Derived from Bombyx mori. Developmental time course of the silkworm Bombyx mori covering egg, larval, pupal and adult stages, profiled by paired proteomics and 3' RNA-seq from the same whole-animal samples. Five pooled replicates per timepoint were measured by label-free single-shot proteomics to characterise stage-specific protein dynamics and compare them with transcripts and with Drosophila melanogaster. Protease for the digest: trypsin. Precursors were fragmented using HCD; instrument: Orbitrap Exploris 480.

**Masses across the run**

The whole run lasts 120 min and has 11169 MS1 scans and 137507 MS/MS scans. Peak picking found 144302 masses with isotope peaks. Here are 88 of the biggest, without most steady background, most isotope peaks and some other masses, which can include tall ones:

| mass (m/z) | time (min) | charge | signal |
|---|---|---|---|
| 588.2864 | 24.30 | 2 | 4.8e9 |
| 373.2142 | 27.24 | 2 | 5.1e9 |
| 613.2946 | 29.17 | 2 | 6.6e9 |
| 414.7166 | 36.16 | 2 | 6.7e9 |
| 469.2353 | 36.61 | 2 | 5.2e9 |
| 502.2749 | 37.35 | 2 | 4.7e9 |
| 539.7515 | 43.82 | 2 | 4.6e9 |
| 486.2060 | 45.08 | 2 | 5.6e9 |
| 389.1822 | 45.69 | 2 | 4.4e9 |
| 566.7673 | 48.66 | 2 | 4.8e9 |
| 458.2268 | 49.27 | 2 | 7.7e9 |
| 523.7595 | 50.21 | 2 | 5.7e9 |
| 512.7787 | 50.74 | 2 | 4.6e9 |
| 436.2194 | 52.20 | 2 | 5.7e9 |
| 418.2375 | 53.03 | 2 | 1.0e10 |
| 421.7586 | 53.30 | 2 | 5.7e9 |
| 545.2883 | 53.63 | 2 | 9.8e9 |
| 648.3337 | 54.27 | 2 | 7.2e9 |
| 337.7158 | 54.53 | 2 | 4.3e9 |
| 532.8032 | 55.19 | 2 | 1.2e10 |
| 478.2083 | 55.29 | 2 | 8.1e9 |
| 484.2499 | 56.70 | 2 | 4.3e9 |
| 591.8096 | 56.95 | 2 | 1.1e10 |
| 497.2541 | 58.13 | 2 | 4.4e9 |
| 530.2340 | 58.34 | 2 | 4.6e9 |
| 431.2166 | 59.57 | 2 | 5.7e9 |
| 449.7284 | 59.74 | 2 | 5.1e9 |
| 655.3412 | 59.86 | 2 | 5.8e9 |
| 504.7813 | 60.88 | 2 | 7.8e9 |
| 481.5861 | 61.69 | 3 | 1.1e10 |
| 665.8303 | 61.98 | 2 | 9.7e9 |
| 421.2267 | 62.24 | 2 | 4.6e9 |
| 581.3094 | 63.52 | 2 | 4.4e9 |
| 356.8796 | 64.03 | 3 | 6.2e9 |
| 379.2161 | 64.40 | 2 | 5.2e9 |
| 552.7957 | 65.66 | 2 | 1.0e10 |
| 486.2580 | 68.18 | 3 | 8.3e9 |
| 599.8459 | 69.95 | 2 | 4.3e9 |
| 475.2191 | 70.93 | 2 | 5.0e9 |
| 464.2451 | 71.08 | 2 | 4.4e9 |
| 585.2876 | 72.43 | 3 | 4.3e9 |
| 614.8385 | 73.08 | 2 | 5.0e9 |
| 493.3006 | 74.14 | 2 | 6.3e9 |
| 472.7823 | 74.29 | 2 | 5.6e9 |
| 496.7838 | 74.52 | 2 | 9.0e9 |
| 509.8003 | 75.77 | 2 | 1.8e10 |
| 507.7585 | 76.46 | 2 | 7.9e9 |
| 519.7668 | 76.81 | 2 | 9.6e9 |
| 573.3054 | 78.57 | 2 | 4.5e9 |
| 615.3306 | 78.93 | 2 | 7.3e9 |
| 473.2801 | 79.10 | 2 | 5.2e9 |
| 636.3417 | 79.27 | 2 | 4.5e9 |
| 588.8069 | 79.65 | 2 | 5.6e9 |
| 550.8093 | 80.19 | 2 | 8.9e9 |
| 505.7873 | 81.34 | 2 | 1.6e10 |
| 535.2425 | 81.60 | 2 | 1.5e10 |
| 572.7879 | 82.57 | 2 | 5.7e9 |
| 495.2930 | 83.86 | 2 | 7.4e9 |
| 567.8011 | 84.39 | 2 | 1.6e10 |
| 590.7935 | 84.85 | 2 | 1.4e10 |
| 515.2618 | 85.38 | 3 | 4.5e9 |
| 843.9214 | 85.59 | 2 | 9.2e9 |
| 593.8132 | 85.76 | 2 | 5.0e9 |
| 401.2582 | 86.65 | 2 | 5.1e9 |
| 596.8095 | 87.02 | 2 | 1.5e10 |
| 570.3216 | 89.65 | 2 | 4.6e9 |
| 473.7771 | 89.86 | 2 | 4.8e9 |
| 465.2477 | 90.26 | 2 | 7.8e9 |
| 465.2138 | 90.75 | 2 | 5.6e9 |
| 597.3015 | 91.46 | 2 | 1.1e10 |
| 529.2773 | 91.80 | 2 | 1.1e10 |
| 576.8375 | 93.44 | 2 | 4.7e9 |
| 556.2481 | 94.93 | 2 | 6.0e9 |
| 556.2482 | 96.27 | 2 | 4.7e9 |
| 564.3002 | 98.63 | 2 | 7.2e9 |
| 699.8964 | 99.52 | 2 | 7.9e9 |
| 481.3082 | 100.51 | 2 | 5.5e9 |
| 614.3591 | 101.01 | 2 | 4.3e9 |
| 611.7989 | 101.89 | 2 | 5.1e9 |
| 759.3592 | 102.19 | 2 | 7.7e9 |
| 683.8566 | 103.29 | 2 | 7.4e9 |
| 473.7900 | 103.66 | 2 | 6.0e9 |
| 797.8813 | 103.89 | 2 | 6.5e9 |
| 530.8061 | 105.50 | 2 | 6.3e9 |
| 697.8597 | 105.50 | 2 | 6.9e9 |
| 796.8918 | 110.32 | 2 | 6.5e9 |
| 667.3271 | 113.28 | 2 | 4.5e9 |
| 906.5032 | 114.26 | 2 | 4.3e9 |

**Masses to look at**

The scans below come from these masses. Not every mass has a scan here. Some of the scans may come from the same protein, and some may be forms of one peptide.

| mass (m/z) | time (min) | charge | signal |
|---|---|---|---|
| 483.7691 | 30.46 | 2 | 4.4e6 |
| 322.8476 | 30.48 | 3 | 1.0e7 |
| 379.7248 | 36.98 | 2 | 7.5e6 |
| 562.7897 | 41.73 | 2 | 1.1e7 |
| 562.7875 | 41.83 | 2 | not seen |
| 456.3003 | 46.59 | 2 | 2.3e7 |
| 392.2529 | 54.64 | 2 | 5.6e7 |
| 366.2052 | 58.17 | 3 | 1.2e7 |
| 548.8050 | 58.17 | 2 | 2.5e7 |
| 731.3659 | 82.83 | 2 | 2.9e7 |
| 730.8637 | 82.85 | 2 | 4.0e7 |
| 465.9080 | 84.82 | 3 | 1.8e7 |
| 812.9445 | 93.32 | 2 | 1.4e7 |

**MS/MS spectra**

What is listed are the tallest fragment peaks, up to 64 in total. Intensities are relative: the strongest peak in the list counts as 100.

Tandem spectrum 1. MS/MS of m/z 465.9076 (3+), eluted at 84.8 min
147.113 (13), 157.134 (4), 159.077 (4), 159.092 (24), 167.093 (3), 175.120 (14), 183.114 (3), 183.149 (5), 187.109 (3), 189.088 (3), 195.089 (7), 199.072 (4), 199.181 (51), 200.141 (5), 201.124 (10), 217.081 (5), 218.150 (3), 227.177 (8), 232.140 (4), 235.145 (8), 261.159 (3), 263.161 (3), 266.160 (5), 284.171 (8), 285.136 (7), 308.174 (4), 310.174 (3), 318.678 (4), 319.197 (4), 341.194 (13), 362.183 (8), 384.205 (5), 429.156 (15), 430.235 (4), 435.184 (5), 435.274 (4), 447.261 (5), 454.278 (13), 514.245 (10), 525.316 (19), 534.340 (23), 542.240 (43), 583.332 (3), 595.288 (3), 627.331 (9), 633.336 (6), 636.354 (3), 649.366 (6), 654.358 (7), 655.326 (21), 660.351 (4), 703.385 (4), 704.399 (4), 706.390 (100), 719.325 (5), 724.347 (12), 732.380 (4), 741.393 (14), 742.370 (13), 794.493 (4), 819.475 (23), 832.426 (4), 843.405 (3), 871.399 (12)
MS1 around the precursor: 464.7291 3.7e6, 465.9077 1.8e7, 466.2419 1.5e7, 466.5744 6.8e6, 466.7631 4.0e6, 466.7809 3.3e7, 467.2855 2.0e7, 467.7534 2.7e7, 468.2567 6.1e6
Peak annotations:
m/z 147.113: y1
m/z 263.161: y5++
m/z 266.160: y2-H2O
m/z 284.171: y2
m/z 308.174: internal LGH
m/z 318.678: y6-H2O++
m/z 341.194: y3
m/z 429.156: b3
m/z 454.278: y4
m/z 514.245: a4
m/z 525.316: y5
m/z 542.240: b4
m/z 627.331: a5
m/z 636.354: y6-H2O
m/z 654.358: y6
m/z 655.326: b5
m/z 724.347: b6-H2O
m/z 741.393: y7
m/z 843.405: a7
m/z 871.399: b7
Top candidate: C(+39.99)RELLSEALGHK
Confidence: 70%
From: Nesprin-1 (A0A8R2LZD3), if the peptide is right

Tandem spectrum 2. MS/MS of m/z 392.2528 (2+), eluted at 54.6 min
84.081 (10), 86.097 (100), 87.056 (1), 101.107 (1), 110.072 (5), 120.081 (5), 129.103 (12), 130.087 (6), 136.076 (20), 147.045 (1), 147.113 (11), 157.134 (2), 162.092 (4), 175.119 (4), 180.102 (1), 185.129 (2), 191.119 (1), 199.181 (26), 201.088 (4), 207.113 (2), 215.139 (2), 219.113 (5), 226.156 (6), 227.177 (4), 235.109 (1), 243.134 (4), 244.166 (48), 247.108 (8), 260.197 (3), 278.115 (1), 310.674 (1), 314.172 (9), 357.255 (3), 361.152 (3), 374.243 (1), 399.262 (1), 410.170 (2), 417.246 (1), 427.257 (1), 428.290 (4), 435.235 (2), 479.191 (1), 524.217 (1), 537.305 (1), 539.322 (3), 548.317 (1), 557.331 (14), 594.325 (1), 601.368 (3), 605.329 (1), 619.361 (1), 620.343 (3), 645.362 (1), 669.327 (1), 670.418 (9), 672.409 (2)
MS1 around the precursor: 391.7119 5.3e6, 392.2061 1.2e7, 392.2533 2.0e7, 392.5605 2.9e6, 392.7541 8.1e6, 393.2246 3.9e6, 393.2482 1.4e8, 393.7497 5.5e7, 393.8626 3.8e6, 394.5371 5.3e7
Peak annotations:
m/z 84.081: imm K-NH3
m/z 86.097: imm L/I
m/z 101.107: imm K
m/z 129.103: y1-H2O
m/z 130.087: y1-NH3
m/z 147.113: y1
m/z 157.134: internal AL-CO
m/z 185.129: internal AL
m/z 199.181: a2
m/z 201.088: internal EA
m/z 215.139: internal IE-CO
m/z 226.156: y2-H2O
m/z 227.177: b2
m/z 243.134: internal IE
m/z 244.166: y2
m/z 314.172: internal IEA
m/z 357.255: y3
m/z 399.262: a4
m/z 427.257: b4
m/z 428.290: y4
m/z 539.322: y5-H2O
m/z 557.331: y5
m/z 670.418: y6
Top candidate: IIEALPK
Confidence: 98%
From: Nesprin-1 (A0A8R2LZD3)

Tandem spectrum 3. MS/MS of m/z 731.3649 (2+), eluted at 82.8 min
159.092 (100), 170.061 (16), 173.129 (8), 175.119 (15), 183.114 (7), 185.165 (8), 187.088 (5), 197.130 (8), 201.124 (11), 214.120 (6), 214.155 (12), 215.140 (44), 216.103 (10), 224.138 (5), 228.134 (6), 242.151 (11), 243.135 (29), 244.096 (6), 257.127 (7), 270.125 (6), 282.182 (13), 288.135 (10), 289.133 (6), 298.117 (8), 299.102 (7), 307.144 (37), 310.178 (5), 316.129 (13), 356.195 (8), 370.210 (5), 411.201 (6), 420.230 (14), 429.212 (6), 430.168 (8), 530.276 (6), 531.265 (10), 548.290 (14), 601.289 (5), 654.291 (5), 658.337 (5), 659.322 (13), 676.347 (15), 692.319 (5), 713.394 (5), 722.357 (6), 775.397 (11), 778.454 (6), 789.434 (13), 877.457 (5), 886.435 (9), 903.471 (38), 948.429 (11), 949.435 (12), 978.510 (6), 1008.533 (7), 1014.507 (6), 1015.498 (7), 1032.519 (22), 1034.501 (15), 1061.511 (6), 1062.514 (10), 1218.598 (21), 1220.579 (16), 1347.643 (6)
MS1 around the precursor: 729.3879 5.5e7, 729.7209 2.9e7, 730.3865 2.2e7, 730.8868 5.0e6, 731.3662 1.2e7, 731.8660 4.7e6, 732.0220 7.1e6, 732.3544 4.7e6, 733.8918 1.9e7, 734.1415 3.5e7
Peak annotations:
m/z 159.092: imm W
m/z 214.155: internal LQ-CO
m/z 215.140: a2
m/z 228.134: internal NL
m/z 242.151: internal LQ
m/z 243.135: b2
m/z 244.096: internal EN
m/z 257.127: internal QQ
m/z 288.135: internal EW-CO
m/z 289.133: y2-H2O
m/z 307.144: y2
m/z 316.129: internal EW
m/z 356.195: internal NLQ
m/z 370.210: internal LQQ
m/z 411.201: b3-H2O
m/z 420.230: y3
m/z 429.212: b3
m/z 530.276: y4-H2O
m/z 531.265: y4-NH3
m/z 548.290: y4
m/z 601.289: y9-NH3++
m/z 654.291: b5-H2O
m/z 659.322: y5-NH3
m/z 676.347: y5
m/z 722.357: precursor-NH3++
m/z 789.434: y6
m/z 903.471: y7
m/z 1014.507: y8-H2O
m/z 1015.498: y8-NH3
m/z 1032.519: y8
m/z 1218.598: y9
m/z 1347.643: y10
Top candidate: IEWENLQQIC(+57.02)K isolated at M+1
Confidence: 99%
From: Nesprin-1 (A0A8R2LZD3)

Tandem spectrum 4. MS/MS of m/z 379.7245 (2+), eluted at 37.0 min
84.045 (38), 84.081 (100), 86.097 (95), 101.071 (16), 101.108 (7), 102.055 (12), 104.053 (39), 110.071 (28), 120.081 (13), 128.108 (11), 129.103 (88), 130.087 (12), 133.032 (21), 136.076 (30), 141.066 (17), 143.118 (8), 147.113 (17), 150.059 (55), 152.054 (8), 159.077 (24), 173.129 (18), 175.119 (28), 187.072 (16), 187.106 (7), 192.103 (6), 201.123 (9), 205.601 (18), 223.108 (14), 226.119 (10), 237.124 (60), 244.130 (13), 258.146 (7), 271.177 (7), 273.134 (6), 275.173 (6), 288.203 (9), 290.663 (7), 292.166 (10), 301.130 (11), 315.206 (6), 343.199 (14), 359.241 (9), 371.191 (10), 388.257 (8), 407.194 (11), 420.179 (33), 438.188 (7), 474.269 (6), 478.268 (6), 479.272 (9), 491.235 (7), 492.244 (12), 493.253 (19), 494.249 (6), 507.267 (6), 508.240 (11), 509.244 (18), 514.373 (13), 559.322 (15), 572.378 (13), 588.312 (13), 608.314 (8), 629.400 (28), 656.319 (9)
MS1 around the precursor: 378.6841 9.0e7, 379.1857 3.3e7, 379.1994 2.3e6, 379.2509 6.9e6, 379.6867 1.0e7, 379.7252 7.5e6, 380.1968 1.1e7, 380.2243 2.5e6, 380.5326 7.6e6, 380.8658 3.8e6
Peak annotations:
m/z 84.045: imm E-H2O
m/z 84.081: imm K-NH3
m/z 86.097: imm L/I
m/z 101.071: imm Q
m/z 101.108: imm K
m/z 102.055: imm E
m/z 129.103: y1-H2O
m/z 130.087: y1-NH3
m/z 147.113: y1
m/z 159.077: a2
m/z 187.072: b2
m/z 258.146: y2-NH3
m/z 275.173: y2
m/z 343.199: a4
m/z 371.191: b4
m/z 388.257: y3
m/z 572.378: y5
Top candidate: GEALLQK
Confidence: 70%
Could also be: GEAIIQK, probability 15%
These differ only by I and L, which have the same mass.
From: Nesprin-1 (A0A8R2LZD3)
Likely co-fragmented peptide: HYHINDALR (3+), giving y1 175.119, y2 288.203, b2 301.130, y3 359.241, b3 438.188, y4 474.269, y5 588.312

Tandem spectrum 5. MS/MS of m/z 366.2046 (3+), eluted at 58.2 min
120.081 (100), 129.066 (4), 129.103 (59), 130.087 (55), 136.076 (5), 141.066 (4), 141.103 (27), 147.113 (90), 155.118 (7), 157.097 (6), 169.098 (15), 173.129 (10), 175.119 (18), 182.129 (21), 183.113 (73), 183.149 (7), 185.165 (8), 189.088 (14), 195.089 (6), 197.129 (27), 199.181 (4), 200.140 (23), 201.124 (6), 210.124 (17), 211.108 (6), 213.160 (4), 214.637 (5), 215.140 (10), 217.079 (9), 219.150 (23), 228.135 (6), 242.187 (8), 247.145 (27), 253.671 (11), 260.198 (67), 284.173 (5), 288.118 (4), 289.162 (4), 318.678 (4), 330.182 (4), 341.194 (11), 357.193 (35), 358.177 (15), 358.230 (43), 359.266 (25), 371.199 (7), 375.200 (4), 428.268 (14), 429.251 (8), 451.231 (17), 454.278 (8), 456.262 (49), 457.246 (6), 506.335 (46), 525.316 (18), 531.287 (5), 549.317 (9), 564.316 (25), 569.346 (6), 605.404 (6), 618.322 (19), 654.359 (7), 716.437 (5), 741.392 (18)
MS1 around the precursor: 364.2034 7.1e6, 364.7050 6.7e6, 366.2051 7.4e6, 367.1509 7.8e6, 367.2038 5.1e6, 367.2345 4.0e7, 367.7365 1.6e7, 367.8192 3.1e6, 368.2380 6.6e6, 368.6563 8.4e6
Peak annotations:
m/z 129.103: y1-H2O
m/z 130.087: y1-NH3
m/z 147.113: y1
m/z 215.140: a2
m/z 284.173: y2
m/z 318.678: y6-H2O++
m/z 341.194: y3
m/z 371.199: y7++
m/z 454.278: y4
m/z 525.316: y5
m/z 654.359: y6
m/z 741.392: y7
Top candidate: ELLSEALGHK
Confidence: 99%
From: Nesprin-1 (A0A8R2LZD3)

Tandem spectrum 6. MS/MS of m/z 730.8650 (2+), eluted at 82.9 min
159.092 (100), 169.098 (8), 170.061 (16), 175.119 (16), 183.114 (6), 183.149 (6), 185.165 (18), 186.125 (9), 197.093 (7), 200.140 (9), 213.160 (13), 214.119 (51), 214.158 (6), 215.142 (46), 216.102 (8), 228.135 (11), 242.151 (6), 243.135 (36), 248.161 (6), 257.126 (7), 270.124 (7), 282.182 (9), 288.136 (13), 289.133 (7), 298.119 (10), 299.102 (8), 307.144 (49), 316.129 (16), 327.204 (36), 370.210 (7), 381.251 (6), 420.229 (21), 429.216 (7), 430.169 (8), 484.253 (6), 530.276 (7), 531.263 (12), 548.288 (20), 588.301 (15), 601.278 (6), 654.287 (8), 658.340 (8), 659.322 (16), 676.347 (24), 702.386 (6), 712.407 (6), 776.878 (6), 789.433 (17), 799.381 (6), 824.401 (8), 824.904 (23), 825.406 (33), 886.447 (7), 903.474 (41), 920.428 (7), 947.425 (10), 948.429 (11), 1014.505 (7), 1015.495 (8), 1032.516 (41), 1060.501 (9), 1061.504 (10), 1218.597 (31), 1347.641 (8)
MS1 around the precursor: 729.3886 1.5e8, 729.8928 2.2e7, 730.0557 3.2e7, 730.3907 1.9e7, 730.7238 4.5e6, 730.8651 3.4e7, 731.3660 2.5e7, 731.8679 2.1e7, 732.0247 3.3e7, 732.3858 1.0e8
Peak annotations:
m/z 159.092: imm W
m/z 200.140: internal NL-CO
m/z 215.142: a2
m/z 228.135: internal NL
m/z 242.151: internal LQ
m/z 243.135: b2
m/z 257.126: internal QQ
m/z 288.136: internal EW-CO
m/z 289.133: y2-H2O
m/z 298.119: internal EW-H2O
m/z 307.144: y2
m/z 316.129: internal EW
m/z 370.210: internal LQQ
m/z 420.229: y3
m/z 429.216: b3
m/z 484.253: internal NLQQ
m/z 530.276: y4-H2O
m/z 531.263: y4-NH3
m/z 548.288: y4
m/z 654.287: b5-H2O
m/z 659.322: y5-NH3
m/z 676.347: y5
m/z 789.433: y6
m/z 886.447: y7-NH3
m/z 903.474: y7
m/z 1014.505: y8-H2O
m/z 1015.495: y8-NH3
m/z 1032.516: y8
m/z 1218.597: y9
m/z 1347.641: y10
Top candidate: IEWENLQQIC(+57.02)K
Confidence: 99%
From: Nesprin-1 (A0A8R2LZD3)

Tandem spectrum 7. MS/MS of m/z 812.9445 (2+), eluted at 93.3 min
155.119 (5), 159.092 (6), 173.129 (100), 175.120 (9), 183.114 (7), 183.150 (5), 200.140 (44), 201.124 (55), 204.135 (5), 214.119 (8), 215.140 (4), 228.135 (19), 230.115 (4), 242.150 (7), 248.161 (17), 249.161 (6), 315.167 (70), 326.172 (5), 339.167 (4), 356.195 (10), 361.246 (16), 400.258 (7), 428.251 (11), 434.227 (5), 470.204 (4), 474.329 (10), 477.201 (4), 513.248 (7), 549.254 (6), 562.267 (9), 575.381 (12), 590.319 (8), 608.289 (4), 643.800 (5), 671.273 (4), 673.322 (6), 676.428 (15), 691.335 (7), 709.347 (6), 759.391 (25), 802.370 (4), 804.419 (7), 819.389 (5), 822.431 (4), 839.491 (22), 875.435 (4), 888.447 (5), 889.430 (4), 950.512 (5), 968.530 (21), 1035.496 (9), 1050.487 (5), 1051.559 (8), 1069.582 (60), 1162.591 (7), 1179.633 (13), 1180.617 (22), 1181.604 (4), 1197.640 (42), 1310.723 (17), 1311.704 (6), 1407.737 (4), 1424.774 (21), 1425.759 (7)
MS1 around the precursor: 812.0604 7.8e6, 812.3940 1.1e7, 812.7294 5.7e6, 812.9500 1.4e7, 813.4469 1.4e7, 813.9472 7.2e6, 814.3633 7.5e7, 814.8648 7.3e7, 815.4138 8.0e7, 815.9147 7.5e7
Peak annotations:
m/z 173.129: a2
m/z 183.114: b2-H2O
m/z 200.140: internal NL-CO
m/z 201.124: b2
m/z 214.119: internal VN
m/z 215.140: internal TL
m/z 228.135: internal NL
m/z 230.115: internal QT
m/z 242.150: internal LQ
m/z 248.161: y2
m/z 315.167: b3
m/z 356.195: internal NLQ
m/z 361.246: y3
m/z 400.258: a4
m/z 428.251: b4
m/z 474.329: y4
m/z 575.381: y5
m/z 590.319: y10-H2O++
m/z 676.428: y6
m/z 839.491: y7
m/z 968.530: y8
m/z 1069.582: y9
m/z 1179.633: y10-H2O
m/z 1180.617: y10-NH3
m/z 1197.640: y10
m/z 1310.723: y11
m/z 1407.737: y12-NH3
m/z 1424.774: y12
Top candidate: TVNLQTEYTTLLTK
Confidence: 99%
From: Nesprin-1 (A0A8R2LZD3)

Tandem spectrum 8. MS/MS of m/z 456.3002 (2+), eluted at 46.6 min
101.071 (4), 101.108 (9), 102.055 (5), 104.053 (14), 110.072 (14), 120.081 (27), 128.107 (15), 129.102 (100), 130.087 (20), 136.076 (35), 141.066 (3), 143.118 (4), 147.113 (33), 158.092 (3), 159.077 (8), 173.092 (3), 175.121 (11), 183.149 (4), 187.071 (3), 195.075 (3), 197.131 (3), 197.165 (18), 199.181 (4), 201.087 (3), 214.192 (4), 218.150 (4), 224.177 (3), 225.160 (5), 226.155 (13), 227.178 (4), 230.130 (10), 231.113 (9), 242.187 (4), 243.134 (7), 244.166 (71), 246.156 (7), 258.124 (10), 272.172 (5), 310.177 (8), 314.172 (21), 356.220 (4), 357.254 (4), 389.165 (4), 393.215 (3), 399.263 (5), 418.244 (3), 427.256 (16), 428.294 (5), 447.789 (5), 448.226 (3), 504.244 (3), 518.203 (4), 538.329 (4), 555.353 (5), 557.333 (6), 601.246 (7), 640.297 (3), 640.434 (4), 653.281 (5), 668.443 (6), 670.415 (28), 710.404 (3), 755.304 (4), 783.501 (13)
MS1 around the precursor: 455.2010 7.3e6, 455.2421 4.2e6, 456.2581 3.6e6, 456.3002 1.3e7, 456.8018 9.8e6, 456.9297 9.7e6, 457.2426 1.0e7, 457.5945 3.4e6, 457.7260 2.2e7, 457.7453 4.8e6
Compared with scan 2, the neutral mass is about 128.09 Da heavier. The peaks in common include scan 2's y1, y2, y3, y4, y5 and y6. Moved by the same mass: that scan's b4 to 555.353 (b5 here).
Peak annotations:
m/z 101.108: a1
m/z 102.055: imm E
m/z 129.102: y1-H2O
m/z 130.087: y1-NH3
m/z 147.113: y1
m/z 214.192: a2
m/z 224.177: b2-H2O
m/z 225.160: b2-NH3
m/z 226.155: y2-H2O
m/z 242.187: b2
m/z 244.166: y2
m/z 314.172: internal IEA
m/z 356.220: internal IIE
m/z 357.254: y3
m/z 427.256: internal IIEA
m/z 428.294: y4
m/z 447.789: precursor-NH3++
m/z 538.329: b5-NH3
m/z 555.353: b5
m/z 557.333: y5
m/z 668.443: b6
m/z 670.415: y6
m/z 783.501: y7
Top candidate: KIIEALPK
Confidence: 99%
From: Nesprin-1 (A0A8R2LZD3)

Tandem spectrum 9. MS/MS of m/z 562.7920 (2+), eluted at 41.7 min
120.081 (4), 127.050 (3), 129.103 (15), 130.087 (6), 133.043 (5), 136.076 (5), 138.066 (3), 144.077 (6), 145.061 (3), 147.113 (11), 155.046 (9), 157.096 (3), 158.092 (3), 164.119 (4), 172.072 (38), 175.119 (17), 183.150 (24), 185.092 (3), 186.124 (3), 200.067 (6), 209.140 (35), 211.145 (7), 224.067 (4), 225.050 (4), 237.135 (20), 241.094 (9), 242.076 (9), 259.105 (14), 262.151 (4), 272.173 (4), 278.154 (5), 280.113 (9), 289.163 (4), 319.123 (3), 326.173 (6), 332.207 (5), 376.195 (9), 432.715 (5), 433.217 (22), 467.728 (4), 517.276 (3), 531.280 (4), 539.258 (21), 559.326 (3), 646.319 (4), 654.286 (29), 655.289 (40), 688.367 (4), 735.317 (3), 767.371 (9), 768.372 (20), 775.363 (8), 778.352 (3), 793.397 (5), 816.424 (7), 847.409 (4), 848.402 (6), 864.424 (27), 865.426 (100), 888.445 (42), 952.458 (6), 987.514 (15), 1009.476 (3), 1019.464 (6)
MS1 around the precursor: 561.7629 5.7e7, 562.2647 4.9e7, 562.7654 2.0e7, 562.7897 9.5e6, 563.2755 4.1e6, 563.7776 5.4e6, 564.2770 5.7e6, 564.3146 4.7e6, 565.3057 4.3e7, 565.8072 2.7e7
Peak annotations:
m/z 158.092: y1-NH3
m/z 175.119: y1
m/z 209.140: a2
m/z 237.135: b2
m/z 332.207: b3-H2O
m/z 517.276: y4
m/z 646.319: y5
m/z 775.363: y6
m/z 888.445: y7
m/z 987.514: y8
Top candidate: HVLEELNDR
Confidence: 99%
From: Nesprin-1 (A0A8R2LZD3)
Likely co-fragmented peptide: NGSPIDYSGGR (2+), giving b2 172.072, b3 259.105, y3 289.163, y4 376.195, y5 539.258, y6 654.286, y7 767.371, y8 864.424

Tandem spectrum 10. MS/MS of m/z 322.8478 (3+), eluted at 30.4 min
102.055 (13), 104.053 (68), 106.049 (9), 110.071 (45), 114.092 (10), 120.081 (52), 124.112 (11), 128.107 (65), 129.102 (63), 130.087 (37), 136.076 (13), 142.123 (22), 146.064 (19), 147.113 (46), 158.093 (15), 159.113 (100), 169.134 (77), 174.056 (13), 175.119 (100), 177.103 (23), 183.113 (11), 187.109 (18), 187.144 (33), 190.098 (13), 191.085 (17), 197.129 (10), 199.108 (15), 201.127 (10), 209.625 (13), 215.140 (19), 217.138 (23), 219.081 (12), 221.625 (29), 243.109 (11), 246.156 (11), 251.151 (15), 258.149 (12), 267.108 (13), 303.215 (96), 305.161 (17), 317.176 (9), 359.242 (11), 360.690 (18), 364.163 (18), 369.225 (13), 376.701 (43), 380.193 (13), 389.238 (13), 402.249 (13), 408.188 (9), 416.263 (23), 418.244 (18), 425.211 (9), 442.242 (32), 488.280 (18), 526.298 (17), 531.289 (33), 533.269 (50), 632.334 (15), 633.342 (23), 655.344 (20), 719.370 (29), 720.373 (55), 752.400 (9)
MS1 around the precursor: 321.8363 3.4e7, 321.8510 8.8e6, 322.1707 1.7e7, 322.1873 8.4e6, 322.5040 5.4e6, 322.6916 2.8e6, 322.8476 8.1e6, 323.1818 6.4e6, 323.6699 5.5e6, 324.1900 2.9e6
Peak annotations:
m/z 102.055: imm E
m/z 110.071: imm H
m/z 129.102: y1-H2O
m/z 130.087: y1-NH3
m/z 147.113: y1
m/z 187.144: a2
m/z 197.129: b2-H2O
m/z 215.140: b2
m/z 258.149: y2-H2O
m/z 317.176: precursor-NH3+++
m/z 376.701: y6++
m/z 389.238: y3
m/z 526.298: y4
m/z 655.344: y5
m/z 752.400: y6
Top candidate: ITPEHLEK
Confidence: 99%
From: Nesprin-1 (A0A8R2LZD3)

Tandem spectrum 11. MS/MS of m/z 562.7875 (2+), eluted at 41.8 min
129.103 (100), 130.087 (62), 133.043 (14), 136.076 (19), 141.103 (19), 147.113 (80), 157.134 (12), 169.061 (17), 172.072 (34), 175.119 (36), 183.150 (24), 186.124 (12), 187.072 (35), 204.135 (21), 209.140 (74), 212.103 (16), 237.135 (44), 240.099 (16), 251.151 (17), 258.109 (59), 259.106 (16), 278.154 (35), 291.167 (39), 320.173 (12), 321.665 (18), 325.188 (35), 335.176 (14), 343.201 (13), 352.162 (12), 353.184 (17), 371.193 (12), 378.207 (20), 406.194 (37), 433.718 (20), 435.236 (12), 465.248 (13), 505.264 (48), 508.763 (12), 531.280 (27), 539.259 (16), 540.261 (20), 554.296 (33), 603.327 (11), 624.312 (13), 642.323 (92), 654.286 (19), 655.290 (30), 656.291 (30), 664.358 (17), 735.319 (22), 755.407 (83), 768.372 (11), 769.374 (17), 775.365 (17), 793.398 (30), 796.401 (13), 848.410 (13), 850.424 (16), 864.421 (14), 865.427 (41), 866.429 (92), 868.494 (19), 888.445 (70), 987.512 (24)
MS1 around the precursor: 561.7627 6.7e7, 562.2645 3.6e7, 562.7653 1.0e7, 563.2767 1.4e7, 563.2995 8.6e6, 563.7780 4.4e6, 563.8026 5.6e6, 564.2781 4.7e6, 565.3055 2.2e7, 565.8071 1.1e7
Same precursor as scan 9 and at about the same time. Shared peaks include that scan's b2, y1, y6, y7 and y8.
Peak annotations:
m/z 175.119: y1
m/z 209.140: a2
m/z 237.135: b2
m/z 775.365: y6
m/z 888.445: y7
m/z 987.512: y8
Top candidate: HVLEELNDR
Confidence: 90%
From: Nesprin-1 (A0A8R2LZD3)
Likely co-fragmented peptide: NGSPIDYSGGR (2+), giving b2 172.072, b3 259.106, y5 539.259, y6 654.286, y8 864.421

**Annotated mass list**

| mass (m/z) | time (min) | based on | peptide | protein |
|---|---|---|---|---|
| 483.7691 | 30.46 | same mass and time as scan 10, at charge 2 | ITPEHLEK | Nesprin-1 (A0A8R2LZD3) |
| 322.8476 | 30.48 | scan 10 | ITPEHLEK | Nesprin-1 (A0A8R2LZD3) |
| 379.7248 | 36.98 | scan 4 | GEALLQK (I or L uncertain) | Nesprin-1 (A0A8R2LZD3) |
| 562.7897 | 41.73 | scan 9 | HVLEELNDR | Nesprin-1 (A0A8R2LZD3) |
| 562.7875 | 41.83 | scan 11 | HVLEELNDR | Nesprin-1 (A0A8R2LZD3) |
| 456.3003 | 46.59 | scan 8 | KIIEALPK | Nesprin-1 (A0A8R2LZD3) |
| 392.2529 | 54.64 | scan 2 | IIEALPK | Nesprin-1 (A0A8R2LZD3) |
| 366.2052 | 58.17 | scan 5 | ELLSEALGHK | Nesprin-1 (A0A8R2LZD3) |
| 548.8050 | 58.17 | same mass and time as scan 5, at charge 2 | ELLSEALGHK | Nesprin-1 (A0A8R2LZD3) |
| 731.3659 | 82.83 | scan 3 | IEWENLQQIC(+57.02)K isolated at M+1 | Nesprin-1 (A0A8R2LZD3) |
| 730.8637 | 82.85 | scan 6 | IEWENLQQIC(+57.02)K | Nesprin-1 (A0A8R2LZD3) |
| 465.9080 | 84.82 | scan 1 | C(+39.99)RELLSEALGHK (uncertain) | Nesprin-1 (A0A8R2LZD3), if the peptide is right |
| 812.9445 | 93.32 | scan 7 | TVNLQTEYTTLLTK | Nesprin-1 (A0A8R2LZD3) |

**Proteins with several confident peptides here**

- Scans 2, 3, 4, 5, 6, 7, 8, 9, 10 and 11: 8 peptides of Nesprin-1 (A0A8R2LZD3). These scans cover residues 5626-5640, 5669-5679, 5722-5729, 5732-5750 and 5767-5780 of its 16957 residues. Scan 1 may belong here too.